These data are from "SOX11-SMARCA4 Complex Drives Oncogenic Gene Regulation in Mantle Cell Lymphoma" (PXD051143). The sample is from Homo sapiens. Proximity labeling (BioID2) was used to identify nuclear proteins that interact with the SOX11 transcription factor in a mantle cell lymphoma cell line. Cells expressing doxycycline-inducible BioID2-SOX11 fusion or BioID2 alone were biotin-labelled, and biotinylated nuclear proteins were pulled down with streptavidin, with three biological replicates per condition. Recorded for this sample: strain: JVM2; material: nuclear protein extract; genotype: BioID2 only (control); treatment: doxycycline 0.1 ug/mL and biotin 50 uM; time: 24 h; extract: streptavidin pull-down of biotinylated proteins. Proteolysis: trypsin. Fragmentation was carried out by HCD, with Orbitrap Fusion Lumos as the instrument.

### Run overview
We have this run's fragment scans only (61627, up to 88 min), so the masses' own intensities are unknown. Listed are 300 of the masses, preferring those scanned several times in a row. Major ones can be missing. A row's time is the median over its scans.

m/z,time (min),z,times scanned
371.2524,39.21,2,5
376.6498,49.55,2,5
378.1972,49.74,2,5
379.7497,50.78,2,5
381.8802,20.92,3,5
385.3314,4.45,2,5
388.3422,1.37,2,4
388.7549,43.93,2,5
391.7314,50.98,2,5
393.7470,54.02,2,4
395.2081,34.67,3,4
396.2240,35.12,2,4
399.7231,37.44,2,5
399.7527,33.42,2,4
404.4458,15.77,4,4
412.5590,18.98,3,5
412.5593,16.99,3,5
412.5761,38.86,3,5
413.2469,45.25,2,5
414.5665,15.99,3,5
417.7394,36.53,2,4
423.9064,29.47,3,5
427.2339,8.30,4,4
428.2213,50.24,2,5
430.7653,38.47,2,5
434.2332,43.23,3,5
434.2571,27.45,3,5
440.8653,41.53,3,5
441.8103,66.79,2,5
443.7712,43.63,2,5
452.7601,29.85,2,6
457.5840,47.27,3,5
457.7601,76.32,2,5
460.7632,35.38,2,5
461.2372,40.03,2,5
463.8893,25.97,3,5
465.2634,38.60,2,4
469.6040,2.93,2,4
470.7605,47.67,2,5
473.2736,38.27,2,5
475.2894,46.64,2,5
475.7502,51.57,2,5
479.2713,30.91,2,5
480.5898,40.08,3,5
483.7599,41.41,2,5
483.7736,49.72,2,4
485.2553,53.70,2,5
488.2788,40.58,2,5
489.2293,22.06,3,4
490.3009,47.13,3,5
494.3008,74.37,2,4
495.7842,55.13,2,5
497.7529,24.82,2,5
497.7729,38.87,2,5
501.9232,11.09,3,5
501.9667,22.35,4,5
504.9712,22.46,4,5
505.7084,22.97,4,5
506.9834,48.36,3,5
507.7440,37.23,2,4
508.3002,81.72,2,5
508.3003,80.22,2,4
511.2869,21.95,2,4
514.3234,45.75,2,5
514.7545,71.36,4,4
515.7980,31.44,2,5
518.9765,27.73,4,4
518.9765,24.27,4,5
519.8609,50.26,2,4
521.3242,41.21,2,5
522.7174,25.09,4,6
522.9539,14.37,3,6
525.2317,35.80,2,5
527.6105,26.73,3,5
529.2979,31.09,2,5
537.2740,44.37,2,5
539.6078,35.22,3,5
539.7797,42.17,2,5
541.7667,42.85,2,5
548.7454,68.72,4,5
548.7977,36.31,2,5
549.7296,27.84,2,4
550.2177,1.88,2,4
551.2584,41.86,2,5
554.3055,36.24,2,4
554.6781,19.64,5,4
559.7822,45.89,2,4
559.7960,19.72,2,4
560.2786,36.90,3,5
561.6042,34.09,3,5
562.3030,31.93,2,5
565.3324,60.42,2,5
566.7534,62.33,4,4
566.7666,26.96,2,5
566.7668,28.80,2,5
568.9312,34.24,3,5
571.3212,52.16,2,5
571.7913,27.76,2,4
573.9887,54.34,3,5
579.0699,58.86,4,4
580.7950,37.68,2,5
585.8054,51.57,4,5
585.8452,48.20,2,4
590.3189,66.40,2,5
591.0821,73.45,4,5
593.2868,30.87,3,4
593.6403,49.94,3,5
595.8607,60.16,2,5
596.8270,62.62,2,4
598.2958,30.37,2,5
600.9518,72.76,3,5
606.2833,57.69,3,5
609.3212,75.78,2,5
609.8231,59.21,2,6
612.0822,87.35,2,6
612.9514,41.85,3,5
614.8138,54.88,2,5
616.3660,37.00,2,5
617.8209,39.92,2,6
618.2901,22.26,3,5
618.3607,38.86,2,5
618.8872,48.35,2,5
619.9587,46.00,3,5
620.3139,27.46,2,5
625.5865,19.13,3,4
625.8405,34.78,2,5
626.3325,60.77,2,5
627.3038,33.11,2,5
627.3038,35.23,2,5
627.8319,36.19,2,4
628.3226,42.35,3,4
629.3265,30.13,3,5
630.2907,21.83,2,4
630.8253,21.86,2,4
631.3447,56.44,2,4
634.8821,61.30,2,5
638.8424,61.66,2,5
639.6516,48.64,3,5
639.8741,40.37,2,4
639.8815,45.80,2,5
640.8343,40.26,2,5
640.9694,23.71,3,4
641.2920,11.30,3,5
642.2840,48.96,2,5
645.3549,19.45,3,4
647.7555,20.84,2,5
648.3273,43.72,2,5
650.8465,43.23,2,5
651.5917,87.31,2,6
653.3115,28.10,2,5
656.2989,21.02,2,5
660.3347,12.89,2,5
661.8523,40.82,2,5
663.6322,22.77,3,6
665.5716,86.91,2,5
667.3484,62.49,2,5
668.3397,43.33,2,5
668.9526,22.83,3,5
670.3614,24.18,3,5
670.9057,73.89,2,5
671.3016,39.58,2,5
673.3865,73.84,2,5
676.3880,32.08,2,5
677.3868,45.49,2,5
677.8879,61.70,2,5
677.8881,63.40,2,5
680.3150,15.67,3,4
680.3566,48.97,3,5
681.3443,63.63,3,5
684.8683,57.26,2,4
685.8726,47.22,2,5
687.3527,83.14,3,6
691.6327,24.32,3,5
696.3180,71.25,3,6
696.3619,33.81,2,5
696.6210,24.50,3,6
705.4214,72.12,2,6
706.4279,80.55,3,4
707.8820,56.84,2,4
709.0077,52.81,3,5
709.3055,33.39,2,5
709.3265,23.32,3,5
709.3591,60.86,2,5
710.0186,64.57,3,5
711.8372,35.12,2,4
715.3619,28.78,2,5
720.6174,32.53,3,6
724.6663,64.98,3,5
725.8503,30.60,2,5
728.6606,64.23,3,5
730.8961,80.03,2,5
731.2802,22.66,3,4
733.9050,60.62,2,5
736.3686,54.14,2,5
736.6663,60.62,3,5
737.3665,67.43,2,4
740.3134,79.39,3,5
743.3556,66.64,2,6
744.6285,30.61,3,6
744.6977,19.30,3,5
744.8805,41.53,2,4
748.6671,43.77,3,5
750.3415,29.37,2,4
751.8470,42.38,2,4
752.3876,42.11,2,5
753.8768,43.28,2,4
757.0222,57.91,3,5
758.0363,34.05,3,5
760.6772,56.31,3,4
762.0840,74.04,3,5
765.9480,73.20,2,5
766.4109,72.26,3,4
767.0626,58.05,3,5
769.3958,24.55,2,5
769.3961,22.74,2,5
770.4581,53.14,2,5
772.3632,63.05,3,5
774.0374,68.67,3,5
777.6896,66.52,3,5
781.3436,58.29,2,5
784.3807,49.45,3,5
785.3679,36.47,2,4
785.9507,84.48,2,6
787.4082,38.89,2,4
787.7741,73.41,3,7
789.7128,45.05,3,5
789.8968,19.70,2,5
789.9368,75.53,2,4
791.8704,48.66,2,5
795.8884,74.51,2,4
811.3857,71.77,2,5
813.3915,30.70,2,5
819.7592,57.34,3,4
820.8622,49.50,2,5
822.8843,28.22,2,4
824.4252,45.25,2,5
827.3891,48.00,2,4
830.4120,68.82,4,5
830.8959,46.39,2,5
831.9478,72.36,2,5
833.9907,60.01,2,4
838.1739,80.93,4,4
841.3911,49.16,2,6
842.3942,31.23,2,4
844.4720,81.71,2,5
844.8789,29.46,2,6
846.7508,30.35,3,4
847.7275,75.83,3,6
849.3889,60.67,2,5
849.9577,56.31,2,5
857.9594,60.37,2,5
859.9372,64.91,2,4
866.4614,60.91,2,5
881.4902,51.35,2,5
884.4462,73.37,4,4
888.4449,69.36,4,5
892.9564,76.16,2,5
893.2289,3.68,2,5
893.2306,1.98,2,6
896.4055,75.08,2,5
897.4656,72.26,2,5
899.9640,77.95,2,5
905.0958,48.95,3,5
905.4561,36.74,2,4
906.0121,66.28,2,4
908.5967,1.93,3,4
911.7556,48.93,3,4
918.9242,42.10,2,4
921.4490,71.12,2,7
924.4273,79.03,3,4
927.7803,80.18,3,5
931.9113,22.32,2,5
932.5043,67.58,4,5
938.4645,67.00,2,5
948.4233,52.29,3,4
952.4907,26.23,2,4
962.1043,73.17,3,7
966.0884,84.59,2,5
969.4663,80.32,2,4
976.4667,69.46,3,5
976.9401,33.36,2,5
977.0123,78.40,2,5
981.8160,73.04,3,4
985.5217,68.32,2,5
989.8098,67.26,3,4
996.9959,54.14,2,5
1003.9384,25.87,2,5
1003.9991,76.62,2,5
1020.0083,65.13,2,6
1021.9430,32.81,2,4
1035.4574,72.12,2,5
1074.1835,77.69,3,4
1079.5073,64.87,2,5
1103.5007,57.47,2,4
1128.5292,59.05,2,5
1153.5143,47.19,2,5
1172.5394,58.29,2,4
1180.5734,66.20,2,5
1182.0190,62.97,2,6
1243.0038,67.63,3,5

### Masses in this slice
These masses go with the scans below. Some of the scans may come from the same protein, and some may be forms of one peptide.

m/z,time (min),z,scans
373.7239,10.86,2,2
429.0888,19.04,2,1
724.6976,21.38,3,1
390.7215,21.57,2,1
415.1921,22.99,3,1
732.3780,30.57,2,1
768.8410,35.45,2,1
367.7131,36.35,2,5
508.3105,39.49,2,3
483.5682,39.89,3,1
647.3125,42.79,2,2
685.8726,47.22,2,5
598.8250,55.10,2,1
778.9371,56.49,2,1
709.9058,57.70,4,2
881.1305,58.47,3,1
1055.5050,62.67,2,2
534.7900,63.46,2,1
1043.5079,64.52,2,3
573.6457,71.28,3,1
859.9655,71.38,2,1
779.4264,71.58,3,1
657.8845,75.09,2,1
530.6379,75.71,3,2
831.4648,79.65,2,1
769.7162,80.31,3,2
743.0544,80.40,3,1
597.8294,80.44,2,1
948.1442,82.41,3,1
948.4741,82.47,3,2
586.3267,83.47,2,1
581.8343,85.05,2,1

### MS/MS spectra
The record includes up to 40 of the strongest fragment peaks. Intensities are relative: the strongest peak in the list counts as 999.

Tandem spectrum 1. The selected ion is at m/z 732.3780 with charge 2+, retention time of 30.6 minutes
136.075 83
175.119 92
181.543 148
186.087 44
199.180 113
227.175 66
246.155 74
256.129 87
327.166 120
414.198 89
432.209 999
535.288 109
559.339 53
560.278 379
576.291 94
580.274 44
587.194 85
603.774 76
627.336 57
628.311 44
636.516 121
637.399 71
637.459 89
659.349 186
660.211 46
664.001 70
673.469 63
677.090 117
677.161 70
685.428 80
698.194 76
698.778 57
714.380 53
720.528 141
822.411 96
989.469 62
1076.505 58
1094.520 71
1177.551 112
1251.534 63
Peak labels: no ion series assigned
Top candidate: unknown

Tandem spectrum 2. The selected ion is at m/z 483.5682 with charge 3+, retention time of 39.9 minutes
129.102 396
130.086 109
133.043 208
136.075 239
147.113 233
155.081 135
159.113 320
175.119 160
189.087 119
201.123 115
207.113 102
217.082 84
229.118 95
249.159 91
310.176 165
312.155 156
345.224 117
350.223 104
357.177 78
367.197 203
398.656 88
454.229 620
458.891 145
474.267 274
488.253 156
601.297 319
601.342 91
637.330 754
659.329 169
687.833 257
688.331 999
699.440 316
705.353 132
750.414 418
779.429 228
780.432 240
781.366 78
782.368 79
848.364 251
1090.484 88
Peak labels: {"688.331": "y6", "454.229": "y4", "129.102": "y1-H2O", "601.297": "y5", "848.364": "y7", "136.075": "Y immonium", "147.113": "y1", "133.043": "C(cam) immonium", "367.197": "y3", "659.329": "y11++", "310.176": "y2", "488.253": "b4", "201.123": "internal VE-CO", "130.086": "y1-NH3", "229.118": "internal VE", "601.342": "b5", "1090.484": "y9"}
Top candidate: MKVELC(+57.02)SFSGYK (confidence 99%)

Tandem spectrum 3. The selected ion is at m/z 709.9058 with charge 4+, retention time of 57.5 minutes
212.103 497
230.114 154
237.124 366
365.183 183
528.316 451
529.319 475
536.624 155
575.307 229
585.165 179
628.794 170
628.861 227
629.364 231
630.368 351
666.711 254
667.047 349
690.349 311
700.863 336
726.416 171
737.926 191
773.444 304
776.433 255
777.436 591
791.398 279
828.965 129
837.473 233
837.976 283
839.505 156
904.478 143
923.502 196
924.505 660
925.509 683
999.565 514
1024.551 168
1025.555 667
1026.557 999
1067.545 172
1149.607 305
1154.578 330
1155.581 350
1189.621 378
Peak labels: {"999.565": "y17++", "667.047": "y17+++ iso1", "1149.607": "y9", "773.444": "y13++", "837.976": "y14++ iso1", "666.711": "y17+++", "837.473": "y14++", "575.307": "y9++", "737.926": "y12++", "726.416": "b8", "839.505": "b9", "828.965": "y14-NH3++"}
Top candidate: VTIAQGGVLPNIQAVLLPKK(+58.01)TESHHK (confidence 20%); alternatively VTIAQGGVLPNIQAVLLPK(+58.01)KTESHHK (confidence 15%)
The fragments leave the site open.

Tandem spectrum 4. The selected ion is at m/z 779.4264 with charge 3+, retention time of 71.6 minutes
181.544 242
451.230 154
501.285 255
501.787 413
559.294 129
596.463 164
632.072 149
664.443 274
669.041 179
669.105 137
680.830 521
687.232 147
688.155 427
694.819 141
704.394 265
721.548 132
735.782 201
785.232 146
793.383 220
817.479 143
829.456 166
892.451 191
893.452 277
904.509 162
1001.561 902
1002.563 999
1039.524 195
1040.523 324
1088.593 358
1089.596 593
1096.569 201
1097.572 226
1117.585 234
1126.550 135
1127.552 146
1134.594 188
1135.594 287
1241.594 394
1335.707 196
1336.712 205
Peak labels: no ion series assigned
Top candidate: not identified

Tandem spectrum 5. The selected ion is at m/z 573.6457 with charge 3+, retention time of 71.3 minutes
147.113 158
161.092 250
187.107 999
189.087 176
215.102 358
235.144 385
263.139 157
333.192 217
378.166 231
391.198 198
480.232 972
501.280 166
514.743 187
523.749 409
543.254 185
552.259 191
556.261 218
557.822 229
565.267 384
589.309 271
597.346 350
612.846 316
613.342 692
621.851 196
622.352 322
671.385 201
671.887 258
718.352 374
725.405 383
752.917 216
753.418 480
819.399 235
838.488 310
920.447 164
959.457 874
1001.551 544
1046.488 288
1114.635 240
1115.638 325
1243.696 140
Peak labels: {"187.107": "a2", "613.342": "y10-NH3++", "1001.551": "y8", "235.144": "internal VY-CO", "725.405": "y6", "215.102": "b2", "597.346": "y5", "1115.638": "y9 iso1", "612.846": "y10-H2O++", "838.488": "y7", "671.887": "y11++ iso1", "1114.635": "y9", "378.166": "b3", "557.822": "y9++", "752.917": "y12++", "671.385": "y11++", "391.198": "internal YVQ", "621.851": "y10++", "501.280": "y8++", "263.139": "internal VY"}
Top candidate: DVYVQLYLQHLTAR (confidence 99%)

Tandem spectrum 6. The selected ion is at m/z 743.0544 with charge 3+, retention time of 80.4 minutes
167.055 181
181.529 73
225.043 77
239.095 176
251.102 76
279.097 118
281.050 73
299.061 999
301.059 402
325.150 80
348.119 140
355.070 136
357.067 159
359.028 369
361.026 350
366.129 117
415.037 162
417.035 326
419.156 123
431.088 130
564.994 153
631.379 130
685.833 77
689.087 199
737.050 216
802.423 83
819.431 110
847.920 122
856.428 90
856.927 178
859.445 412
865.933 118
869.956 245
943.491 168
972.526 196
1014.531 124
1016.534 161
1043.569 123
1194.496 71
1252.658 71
Peak labels: {"869.956": "y16++", "737.050": "precursor-H2O+++", "943.491": "y17++", "1016.534": "y9", "1014.531": "y19++", "819.431": "y15++", "325.150": "b4-NH3", "1252.658": "y11"}
Top candidate: QAAAFTASVQHVEAELSAQIR (confidence 90%)

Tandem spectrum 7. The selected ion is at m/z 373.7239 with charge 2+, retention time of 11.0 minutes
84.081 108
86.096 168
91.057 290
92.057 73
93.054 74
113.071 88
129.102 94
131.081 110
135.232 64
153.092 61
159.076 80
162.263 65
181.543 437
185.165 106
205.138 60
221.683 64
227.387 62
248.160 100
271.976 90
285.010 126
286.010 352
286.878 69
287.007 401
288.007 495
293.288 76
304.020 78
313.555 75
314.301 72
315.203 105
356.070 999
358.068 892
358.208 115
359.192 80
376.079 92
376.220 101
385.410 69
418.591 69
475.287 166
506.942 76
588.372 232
Peak labels: {"588.372": "y5", "86.096": "L/I immonium", "475.287": "y4", "358.208": "y3-H2O", "131.081": "a2", "84.081": "K-NH3 immonium", "376.220": "y3", "248.160": "y2", "129.102": "y1-H2O", "359.192": "y3-NH3", "159.076": "b2"}
Top candidate: GTLVQTK (confidence 98%)

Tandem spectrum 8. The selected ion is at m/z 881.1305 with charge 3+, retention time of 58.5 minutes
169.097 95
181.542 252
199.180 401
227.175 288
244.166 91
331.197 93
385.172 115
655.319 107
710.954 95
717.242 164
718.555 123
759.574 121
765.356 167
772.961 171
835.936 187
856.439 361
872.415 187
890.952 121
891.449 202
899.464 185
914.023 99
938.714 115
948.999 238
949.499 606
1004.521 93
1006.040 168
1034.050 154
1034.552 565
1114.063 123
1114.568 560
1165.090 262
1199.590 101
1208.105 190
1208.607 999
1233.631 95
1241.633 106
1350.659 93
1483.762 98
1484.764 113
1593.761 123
Peak labels: {"199.180": "a2", "856.439": "y8", "227.175": "b2", "948.999": "y17++", "891.449": "y16-NH3++ iso1", "1208.105": "y22++", "899.464": "y16++", "1034.050": "y19++", "1114.063": "y20++", "890.952": "y16-NH3++", "385.172": "internal AESP", "1484.764": "y13 iso1", "1241.633": "y11", "1483.762": "y13", "331.197": "y3", "244.166": "y2"}
Top candidate: LLSTC(+57.02)GLVQSVELQEKPDLAESPK (confidence 90%)

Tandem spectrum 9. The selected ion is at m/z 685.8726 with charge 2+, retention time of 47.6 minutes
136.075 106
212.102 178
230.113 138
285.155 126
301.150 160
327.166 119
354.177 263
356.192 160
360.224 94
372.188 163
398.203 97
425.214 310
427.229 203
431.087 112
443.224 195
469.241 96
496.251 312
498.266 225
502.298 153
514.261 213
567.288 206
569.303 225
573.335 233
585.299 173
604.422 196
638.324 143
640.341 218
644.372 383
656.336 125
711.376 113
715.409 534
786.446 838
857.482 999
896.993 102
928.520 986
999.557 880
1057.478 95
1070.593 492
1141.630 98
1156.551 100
Peak labels: {"644.372": "b7", "640.341": "y5"}
Top candidate: TATTVGISREHAK (confidence 60%); alternatively GRAQTAPTKTSPR (confidence 5%)
The fragments do not clearly separate these candidates.

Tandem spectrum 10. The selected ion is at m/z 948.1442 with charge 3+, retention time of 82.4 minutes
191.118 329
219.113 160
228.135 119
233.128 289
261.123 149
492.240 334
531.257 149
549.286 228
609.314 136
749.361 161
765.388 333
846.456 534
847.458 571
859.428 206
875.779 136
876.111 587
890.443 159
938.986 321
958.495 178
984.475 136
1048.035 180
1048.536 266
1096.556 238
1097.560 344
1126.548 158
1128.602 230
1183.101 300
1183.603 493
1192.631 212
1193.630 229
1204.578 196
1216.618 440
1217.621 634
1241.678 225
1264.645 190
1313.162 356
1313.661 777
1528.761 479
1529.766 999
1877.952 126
Peak labels: {"1217.621": "y11 iso1", "847.458": "y8 iso1", "846.456": "y8", "1528.761": "y15", "1216.618": "y11", "191.118": "a2", "549.286": "y5", "749.361": "b7", "219.113": "b2"}
Top candidate: AFPYGNVAFPHLPGSAPSWPSLVDTSK (confidence 60%)

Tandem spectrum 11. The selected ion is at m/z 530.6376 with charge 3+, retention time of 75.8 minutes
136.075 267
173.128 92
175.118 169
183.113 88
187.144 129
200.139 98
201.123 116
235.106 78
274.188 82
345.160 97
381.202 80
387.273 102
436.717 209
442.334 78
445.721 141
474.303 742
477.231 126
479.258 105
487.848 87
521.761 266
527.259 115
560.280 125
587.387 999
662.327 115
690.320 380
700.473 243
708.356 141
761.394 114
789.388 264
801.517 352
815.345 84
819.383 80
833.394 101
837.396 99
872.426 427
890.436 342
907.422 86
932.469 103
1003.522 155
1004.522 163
Peak labels: {"587.387": "y5", "474.303": "y4", "872.426": "b8-H2O", "690.320": "b6", "801.517": "y7", "890.436": "b8", "136.075": "Y immonium", "789.388": "b7", "700.473": "y6", "436.717": "b8-H2O++", "175.118": "y1", "1004.522": "b9 iso1", "1003.522": "b9", "445.721": "b8++", "201.123": "internal VT", "662.327": "a6", "527.259": "b5", "761.394": "a7", "387.273": "y3", "173.128": "internal VT-CO", "183.113": "internal VT-H2O", "274.188": "y2", "235.106": "internal AY"}
Top candidate: SDRPAYVTILSLVR (confidence 99%)

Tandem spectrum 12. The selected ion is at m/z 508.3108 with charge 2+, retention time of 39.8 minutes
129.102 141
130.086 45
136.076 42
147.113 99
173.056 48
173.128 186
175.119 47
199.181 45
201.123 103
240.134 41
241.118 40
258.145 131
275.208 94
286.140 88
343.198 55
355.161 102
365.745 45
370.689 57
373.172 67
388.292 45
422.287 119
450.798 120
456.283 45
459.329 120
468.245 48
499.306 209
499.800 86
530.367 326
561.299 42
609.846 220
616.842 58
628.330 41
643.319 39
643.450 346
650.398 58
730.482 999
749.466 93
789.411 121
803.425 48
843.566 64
Peak labels: {"499.306": "precursor-H2O++", "129.102": "y1-H2O", "459.329": "y4", "147.113": "y1", "275.208": "y2", "499.800": "precursor-NH3++", "388.292": "y3", "130.086": "y1-NH3", "628.330": "b6"}
Top candidate: LEISNAIKK (confidence 99%)

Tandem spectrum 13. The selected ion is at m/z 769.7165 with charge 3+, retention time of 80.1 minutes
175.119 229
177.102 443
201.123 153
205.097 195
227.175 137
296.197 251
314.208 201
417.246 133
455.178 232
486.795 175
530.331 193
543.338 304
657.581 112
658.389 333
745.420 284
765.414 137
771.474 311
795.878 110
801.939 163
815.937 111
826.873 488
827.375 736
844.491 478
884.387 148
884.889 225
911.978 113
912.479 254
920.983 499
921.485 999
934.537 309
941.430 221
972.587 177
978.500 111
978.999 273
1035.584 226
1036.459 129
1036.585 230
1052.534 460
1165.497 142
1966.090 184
Peak labels: {"921.485": "y15++ iso1", "920.983": "y15++", "177.102": "a2", "658.389": "y5", "771.474": "y6", "934.537": "y7", "1036.585": "y8 iso1", "175.119": "y1", "1035.584": "y8", "205.097": "b2", "530.331": "y4", "417.246": "y3", "911.978": "y15-H2O++", "978.500": "y16++"}
Top candidate: GFFDPNTHENLTYLQLLER (confidence 90%)

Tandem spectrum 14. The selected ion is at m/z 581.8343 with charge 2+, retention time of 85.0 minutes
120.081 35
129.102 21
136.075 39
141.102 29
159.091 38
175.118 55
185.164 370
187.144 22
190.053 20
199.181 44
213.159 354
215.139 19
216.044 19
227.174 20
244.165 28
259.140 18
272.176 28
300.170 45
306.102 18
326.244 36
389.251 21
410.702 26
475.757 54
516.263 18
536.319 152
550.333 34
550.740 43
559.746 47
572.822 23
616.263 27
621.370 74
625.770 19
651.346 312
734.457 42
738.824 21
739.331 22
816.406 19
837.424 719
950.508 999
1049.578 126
Peak labels: {"950.508": "y7", "837.424": "y6", "185.164": "a2", "213.159": "b2", "651.346": "y5", "536.319": "y4", "1049.578": "y8", "175.118": "y1", "475.757": "y7++", "300.170": "internal IW", "159.091": "W immonium", "326.244": "b3", "120.081": "F immonium", "272.176": "internal IW-CO", "410.702": "y6-NH3++", "187.144": "internal LT-CO", "389.251": "y3", "215.139": "internal LT", "259.140": "y2-NH3"}
Top candidate: IVIWDFLTR (confidence 99%)

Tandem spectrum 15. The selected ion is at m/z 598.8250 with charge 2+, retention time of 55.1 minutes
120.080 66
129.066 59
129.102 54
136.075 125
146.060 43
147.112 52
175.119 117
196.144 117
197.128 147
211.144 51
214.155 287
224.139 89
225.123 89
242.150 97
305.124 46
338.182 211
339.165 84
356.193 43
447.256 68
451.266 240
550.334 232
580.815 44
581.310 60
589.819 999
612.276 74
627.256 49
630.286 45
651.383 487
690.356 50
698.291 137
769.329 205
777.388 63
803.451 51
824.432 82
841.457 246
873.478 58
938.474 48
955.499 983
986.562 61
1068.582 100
Peak labels: {"589.819": "precursor-H2O++", "955.499": "y7", "651.383": "y5", "214.155": "a2", "841.457": "y6", "451.266": "y3", "550.334": "y4", "338.182": "y2", "136.075": "Y immonium", "175.119": "y1", "1068.582": "y8", "242.150": "b2", "225.123": "b2-NH3", "224.139": "b2-H2O", "339.165": "b3-NH3", "824.432": "y6-NH3", "938.474": "y7-NH3", "305.124": "internal NW(+3.99)", "630.286": "b5-NH3", "356.193": "b3"}
Top candidate: QINW(+3.99)TVLYR (confidence 90%)

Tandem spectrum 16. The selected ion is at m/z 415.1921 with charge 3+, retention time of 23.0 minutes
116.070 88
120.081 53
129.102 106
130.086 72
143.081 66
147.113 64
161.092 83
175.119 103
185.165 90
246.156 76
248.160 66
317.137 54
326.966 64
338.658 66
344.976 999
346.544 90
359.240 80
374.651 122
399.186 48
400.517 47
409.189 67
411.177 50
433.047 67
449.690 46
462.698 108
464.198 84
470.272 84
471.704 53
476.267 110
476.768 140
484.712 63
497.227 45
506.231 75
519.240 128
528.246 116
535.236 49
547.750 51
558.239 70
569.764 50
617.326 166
Peak labels: {"476.267": "y4", "129.102": "y1-H2O", "130.086": "y1-NH3", "409.189": "precursor-H2O+++", "147.113": "y1", "120.081": "F immonium", "569.764": "y10-H2O++"}
Top candidate: SFGSTC(+57.02)QLSEK (confidence 60%)

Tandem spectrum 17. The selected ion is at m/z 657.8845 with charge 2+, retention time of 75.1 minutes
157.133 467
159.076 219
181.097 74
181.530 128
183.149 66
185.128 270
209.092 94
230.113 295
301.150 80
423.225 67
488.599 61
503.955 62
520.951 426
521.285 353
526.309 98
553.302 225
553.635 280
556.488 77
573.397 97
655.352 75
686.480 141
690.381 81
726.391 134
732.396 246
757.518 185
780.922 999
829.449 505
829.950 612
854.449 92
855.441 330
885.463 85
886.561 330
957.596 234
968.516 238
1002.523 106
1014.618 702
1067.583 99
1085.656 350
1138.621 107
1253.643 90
Peak labels: {"1014.618": "y10", "1085.656": "y11", "886.561": "y8", "230.113": "b3", "957.596": "y9", "159.076": "b2", "757.518": "y7", "686.480": "y6", "573.397": "y5", "301.150": "b4"}
Top candidate: TGAAGAEALSLLLK (confidence 99%)
Probably mixed in: AIEPPPLDAVIEAEHTLR, charge 3, m/z 657.69; its peaks: b2 185.128, y4 526.309, y5 655.352, y6 726.391, y8 968.516, y9 1067.583, y10 1138.621, y11 1253.643

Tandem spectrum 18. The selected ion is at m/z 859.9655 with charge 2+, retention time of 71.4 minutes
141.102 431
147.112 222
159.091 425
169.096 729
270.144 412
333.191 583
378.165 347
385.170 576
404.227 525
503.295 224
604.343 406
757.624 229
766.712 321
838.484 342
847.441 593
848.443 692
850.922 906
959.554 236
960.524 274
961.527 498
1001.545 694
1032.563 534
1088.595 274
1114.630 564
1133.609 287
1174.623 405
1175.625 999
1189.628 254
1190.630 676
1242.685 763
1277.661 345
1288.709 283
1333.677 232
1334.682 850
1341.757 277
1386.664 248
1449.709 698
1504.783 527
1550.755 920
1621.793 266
Same neutral mass as scan 5, in a different charge state and at about the same time. Recurring here: scan 5's b3, y7, y8 and y9.
Peak labels: {"1242.685": "y10", "1001.545": "y8", "1114.630": "y9", "378.165": "b3", "838.484": "y7", "1341.757": "y11"}
Top candidate: DVYVQLYLQHLTAR (confidence 90%)

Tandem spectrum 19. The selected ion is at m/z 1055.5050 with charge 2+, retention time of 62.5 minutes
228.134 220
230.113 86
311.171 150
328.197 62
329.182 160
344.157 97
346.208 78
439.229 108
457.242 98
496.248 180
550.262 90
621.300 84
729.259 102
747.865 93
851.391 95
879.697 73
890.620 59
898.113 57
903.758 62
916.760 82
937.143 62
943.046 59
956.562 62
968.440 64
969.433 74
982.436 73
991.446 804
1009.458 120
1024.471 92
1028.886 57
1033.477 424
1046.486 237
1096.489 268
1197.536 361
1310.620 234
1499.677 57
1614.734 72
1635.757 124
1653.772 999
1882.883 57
Peak labels: no ion series assigned
Top candidate: no peptide assigned

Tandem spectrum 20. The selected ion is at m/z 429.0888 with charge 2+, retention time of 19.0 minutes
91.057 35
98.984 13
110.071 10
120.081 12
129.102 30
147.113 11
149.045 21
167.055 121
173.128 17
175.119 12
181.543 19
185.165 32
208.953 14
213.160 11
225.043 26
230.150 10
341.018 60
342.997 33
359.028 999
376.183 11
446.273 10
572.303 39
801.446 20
Peak labels: no ion series assigned
Top candidate: no peptide assigned

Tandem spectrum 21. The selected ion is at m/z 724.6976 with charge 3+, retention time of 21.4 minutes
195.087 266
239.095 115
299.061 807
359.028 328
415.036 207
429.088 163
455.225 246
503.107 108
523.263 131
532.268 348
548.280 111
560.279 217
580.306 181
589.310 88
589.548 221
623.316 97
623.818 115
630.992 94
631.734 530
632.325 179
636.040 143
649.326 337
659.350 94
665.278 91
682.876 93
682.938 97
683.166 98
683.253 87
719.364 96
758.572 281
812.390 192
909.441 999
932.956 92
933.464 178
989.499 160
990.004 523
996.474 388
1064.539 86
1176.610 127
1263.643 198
Peak labels: {"909.441": "y8", "996.474": "y9", "532.268": "b10++", "649.326": "y6", "195.087": "b2", "455.225": "y8++", "1263.643": "b12", "812.390": "y7", "632.325": "b12++", "933.464": "b18-H2O++", "989.499": "y18++", "523.263": "b10-H2O++", "1176.610": "b11", "623.818": "b12-H2O++ iso1", "548.280": "y5", "623.316": "b12-H2O++", "932.956": "y17++"}
Top candidate: GHLSRPEAQSLSPYTTSANR (confidence 90%)

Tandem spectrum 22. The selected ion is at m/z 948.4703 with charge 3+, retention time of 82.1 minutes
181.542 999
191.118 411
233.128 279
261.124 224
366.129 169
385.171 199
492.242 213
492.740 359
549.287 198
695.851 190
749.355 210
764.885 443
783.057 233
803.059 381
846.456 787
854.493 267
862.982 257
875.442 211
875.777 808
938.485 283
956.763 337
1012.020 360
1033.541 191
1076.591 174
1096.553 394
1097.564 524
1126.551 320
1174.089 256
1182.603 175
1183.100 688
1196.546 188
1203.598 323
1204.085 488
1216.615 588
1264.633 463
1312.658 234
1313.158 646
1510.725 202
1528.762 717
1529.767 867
Peak labels: {"1529.767": "y15 iso1", "875.777": "y25+++", "846.456": "y8", "1528.762": "y15", "1183.100": "y23++", "1313.158": "y25++", "1216.615": "y11", "1264.633": "y24++", "764.885": "y15++", "191.118": "a2", "1012.020": "y19++", "938.485": "y18++", "1174.089": "y23-H2O++", "549.287": "y5"}
Top candidate: AFPYGN(+0.98)VAFPHLPGSAPSWPSLVDTSK (confidence 35%)

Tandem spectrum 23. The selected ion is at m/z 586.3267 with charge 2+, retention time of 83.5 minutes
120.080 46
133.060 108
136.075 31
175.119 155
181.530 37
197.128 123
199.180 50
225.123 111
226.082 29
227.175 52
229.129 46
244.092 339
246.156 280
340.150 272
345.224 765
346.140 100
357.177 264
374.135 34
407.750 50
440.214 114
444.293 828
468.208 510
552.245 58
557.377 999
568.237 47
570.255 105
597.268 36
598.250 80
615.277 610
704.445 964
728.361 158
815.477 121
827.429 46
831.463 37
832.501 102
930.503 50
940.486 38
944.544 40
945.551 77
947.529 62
Peak labels: {"557.377": "y5", "704.445": "y6", "444.293": "y4", "345.224": "y3", "615.277": "b5", "468.208": "b4", "244.092": "internal DQ", "246.156": "y2", "340.150": "b3", "357.177": "internal IDQ", "728.361": "b6", "175.119": "y1", "197.128": "a2", "815.477": "y7-NH3", "440.214": "a4", "225.123": "b2", "832.501": "y7", "598.250": "b5-NH3", "947.529": "y8", "930.503": "y8-NH3", "120.080": "F immonium", "827.429": "b7", "229.129": "y2-NH3", "597.268": "b5-H2O"}
Top candidate: (-17.03)-QIDQFLVVAR (confidence 99%)

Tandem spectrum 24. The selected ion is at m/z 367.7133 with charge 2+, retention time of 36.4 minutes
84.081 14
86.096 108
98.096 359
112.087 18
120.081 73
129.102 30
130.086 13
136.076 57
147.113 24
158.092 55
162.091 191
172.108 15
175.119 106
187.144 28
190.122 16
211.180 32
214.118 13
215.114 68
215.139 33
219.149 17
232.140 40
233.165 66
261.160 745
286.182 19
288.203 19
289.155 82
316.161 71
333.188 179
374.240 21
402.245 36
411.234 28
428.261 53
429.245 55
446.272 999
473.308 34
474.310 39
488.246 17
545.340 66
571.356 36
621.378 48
Peak labels: {"261.160": "y3", "120.081": "F immonium", "129.102": "y1-H2O", "147.113": "y1", "84.081": "K-NH3 immonium", "130.086": "y1-NH3"}
Top candidate: KFPTGGK (confidence 20%); alternatively VNKSTGK with an M+1 precursor (confidence 5%)
The fragments do not clearly separate these candidates.

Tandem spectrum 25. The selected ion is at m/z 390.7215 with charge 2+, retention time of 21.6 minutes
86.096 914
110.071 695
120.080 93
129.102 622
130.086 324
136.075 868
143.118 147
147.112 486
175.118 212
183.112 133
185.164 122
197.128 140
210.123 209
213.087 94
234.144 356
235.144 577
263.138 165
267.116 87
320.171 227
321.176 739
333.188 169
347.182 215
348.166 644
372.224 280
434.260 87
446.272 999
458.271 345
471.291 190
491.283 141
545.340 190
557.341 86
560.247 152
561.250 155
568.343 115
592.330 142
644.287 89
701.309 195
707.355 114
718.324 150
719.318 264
Peak labels: {"110.071": "H immonium", "129.102": "y1-H2O", "147.112": "y1", "130.086": "y1-NH3"}
Top candidate: KPHGDVK (confidence 40%); alternatively RSKSSSK with an M+1 precursor (confidence 10%)
The fragments do not clearly separate these candidates.
Probably mixed in: QVHPDTGISSK, charge 3, m/z 390.20; its peaks: y2 234.144, y3 321.176, y4 434.260, y5 491.283, y6 592.330, y7 707.355

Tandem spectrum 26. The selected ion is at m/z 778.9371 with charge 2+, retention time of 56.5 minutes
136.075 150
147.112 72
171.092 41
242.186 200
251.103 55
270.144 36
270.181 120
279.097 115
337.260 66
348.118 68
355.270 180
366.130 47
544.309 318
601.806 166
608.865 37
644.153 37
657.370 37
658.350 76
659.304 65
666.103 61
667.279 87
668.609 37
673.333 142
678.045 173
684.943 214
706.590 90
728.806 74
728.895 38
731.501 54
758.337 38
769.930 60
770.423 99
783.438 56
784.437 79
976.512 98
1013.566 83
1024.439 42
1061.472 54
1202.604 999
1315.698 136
Peak labels: {"1202.604": "y11", "544.309": "y5", "242.186": "b2", "355.270": "b3", "601.806": "y11++", "1315.698": "y12", "770.423": "precursor-NH3++", "976.512": "y9", "1013.566": "b9", "658.350": "y12++", "147.112": "y1", "337.260": "b3-H2O", "659.304": "internal PEGLFD", "769.930": "precursor-H2O++"}
Top candidate: LKIPEGLFDPSNVK (confidence 90%)

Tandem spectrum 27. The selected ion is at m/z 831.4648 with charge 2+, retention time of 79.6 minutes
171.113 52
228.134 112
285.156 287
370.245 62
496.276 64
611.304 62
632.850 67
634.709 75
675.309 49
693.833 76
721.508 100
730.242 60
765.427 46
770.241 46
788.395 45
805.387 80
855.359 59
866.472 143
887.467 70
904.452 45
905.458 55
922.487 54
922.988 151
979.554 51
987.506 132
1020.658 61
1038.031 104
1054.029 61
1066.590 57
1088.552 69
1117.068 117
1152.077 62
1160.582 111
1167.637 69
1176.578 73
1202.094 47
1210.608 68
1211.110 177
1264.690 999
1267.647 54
Peak labels: {"1264.690": "y12", "285.156": "b3", "866.472": "y8", "228.134": "internal LN", "1167.637": "y11", "632.850": "y12++", "1066.590": "y10", "171.113": "b2", "979.554": "y9", "765.427": "y7"}
Top candidate: GLNLPTSITSAAFTLR (confidence 99%)

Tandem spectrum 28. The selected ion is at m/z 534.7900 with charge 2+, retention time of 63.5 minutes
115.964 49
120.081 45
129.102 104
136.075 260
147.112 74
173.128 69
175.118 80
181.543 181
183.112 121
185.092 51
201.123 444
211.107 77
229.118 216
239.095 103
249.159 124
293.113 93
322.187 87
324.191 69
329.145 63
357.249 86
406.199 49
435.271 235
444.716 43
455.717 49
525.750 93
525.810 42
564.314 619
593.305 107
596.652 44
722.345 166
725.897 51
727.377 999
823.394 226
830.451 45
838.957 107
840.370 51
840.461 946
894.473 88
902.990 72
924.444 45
Peak labels: {"727.377": "y5", "840.461": "y6", "564.314": "y4", "201.123": "a2", "136.075": "Y immonium", "435.271": "y3", "229.118": "b2", "293.113": "internal YE", "322.187": "y2", "175.118": "y1", "211.107": "b2-H2O", "324.191": "b3-H2O", "406.199": "internal LYE", "120.081": "F immonium"}
Top candidate: EVLYEIFR (confidence 99%)

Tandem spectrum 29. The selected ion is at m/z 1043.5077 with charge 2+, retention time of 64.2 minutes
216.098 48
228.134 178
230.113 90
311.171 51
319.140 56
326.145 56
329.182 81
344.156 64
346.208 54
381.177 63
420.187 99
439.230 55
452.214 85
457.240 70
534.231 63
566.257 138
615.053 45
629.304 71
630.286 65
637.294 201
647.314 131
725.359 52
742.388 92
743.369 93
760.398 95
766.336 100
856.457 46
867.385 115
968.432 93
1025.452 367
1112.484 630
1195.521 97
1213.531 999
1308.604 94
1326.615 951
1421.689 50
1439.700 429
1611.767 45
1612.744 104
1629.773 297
Peak labels: no ion series assigned
Top candidate: no reliable match

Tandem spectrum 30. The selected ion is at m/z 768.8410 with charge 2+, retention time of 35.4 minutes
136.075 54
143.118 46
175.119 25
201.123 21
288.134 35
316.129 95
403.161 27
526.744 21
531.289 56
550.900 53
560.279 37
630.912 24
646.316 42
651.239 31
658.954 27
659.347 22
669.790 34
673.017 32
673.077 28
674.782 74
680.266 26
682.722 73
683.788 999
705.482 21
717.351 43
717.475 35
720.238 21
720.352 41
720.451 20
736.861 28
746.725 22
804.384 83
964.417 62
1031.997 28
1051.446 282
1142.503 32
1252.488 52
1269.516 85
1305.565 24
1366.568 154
Peak labels: {"683.788": "y11++", "1051.446": "y9", "1366.568": "y11", "316.129": "internal PW(+31.99)", "1269.516": "y10", "804.384": "y7", "674.782": "y11-H2O++", "964.417": "y8", "531.289": "y4", "1252.488": "y10-NH3", "143.118": "a2", "717.351": "y6", "646.316": "y5", "288.134": "internal PW(+31.99)-CO", "403.161": "internal PW(+31.99)S", "175.119": "y1"}
Top candidate: GLPW(+31.99)SC(+57.02)SADEVQR (confidence 90%)

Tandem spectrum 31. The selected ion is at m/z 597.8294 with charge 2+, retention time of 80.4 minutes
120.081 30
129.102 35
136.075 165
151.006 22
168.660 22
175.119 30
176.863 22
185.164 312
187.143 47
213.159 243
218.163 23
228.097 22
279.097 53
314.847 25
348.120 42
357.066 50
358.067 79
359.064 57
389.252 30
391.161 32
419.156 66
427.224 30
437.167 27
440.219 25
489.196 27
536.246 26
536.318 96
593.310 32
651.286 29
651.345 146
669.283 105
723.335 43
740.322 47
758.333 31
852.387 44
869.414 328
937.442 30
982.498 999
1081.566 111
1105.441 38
Relative to scan 14, this peptide measures about 31.99 Da heavier. Shared peaks include that scan's b2, y1, y3, y4 and y5. Shifted by that mass: scan 14's y6 to 869.414, y7 to 982.498, y8 to 1081.566.
Peak labels: {"982.498": "y7", "869.414": "y6", "185.164": "a2", "213.159": "b2", "651.345": "y5", "1081.566": "y8", "536.318": "y4", "852.387": "y6-NH3", "120.081": "F immonium", "175.119": "y1", "389.252": "y3"}
Top candidate: IVIW(+31.99)DFLTR (confidence 90%)

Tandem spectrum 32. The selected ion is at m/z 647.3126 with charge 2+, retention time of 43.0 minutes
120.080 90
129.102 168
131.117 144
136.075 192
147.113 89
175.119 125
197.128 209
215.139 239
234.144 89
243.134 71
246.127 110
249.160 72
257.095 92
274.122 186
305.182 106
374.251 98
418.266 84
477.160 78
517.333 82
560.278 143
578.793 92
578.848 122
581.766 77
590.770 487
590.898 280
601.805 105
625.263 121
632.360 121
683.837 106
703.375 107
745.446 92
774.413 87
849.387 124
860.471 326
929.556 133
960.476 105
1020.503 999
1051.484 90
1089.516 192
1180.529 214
Peak labels: {"1020.503": "y9", "590.770": "y10++", "860.471": "y8", "1180.529": "y10", "274.122": "b2", "129.102": "y1-H2O", "632.360": "y6", "246.127": "a2", "305.182": "y3", "745.446": "y7", "234.144": "y2", "147.113": "y1", "418.266": "y4", "517.333": "y5", "581.766": "y10-H2O++"}
Top candidate: IC(+57.02)C(+57.02)DLDVLASK (confidence 99%)

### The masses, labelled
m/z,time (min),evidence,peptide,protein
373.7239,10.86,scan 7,GTLVQTK,H1-4 (or a close relative)
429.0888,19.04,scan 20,not assigned,-
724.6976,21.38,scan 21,GHLSRPEAQSLSPYTTSANR,MTA2
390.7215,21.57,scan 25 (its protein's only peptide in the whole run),KPHGDVK (only a guess),"RALGAPA1, if the peptide is right (rests on one peptide)"
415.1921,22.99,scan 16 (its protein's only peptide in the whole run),SFGSTC(+57.02)QLSEK (uncertain),"TOP2A, if the peptide is right (rests on one peptide)"
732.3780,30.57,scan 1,not assigned,-
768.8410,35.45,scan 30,GLPW(+31.99)SC(+57.02)SADEVQR,HNRNPH1
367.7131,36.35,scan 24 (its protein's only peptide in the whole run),KFPTGGK (only a guess),"SYTL3, if the peptide is right (rests on one peptide)"
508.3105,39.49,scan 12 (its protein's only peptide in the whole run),LEISNAIKK,SP140L (rests on one peptide)
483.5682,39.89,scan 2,MKVELC(+57.02)SFSGYK,RPL24
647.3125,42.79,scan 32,IC(+57.02)C(+57.02)DLDVLASK,PCCB
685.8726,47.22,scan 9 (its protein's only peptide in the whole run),TATTVGISREHAK (uncertain),"POLG, if the peptide is right (rests on one peptide)"
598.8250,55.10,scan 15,QINW(+3.99)TVLYR,RPL24
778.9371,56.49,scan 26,LKIPEGLFDPSNVK,ACTL6A
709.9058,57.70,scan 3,VTIAQGGVLPNIQAVLLPKK(+58.01)TESHHK (only a guess),"H2AC12 (or a close relative), if the peptide is right"
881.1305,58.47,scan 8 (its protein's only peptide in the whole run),LLSTC(+57.02)GLVQSVELQEKPDLAESPK,RRP7A (rests on one peptide)
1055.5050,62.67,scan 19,not assigned,-
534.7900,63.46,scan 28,EVLYEIFR,MBIP
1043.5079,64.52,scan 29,not assigned,-
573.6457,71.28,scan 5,DVYVQLYLQHLTAR,TMPO
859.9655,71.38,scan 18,DVYVQLYLQHLTAR,TMPO
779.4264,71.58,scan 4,not assigned,-
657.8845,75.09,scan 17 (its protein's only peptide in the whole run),TGAAGAEALSLLLK,KANSL3 (rests on one peptide)
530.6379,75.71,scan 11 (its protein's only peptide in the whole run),SDRPAYVTILSLVR,NFRKB (rests on one peptide)
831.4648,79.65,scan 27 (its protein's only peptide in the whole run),GLNLPTSITSAAFTLR,ARID3B (or a close relative) (rests on one peptide)
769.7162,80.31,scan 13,GFFDPNTHENLTYLQLLER,-
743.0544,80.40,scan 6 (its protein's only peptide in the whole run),QAAAFTASVQHVEAELSAQIR,MED11 (rests on one peptide)
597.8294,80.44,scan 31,IVIW(+31.99)DFLTR,RBBP5
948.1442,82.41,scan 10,AFPYGNVAFPHLPGSAPSWPSLVDTSK (uncertain),"FIP1L1, if the peptide is right"
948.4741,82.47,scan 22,AFPYGN(+0.98)VAFPHLPGSAPSWPSLVDTSK (only a guess),"FIP1L1, if the peptide is right"
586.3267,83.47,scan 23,(-17.03)-QIDQFLVVAR,MTA2 (or a close relative)
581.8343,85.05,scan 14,IVIWDFLTR,RBBP5

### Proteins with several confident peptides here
- Scans 2 and 15: 2 peptides of Large ribosomal subunit protein eL24 (RPL24, P83731). These scans cover residues 1-12 and 48-56 of its 157 residues.
- Scans 21 and 23: 2 peptides of Metastasis-associated protein MTA2 (MTA2, O94776). These scans cover residues 189-198 and 424-443 of its 668 residues. 1 of the peptides could also come from a close relative.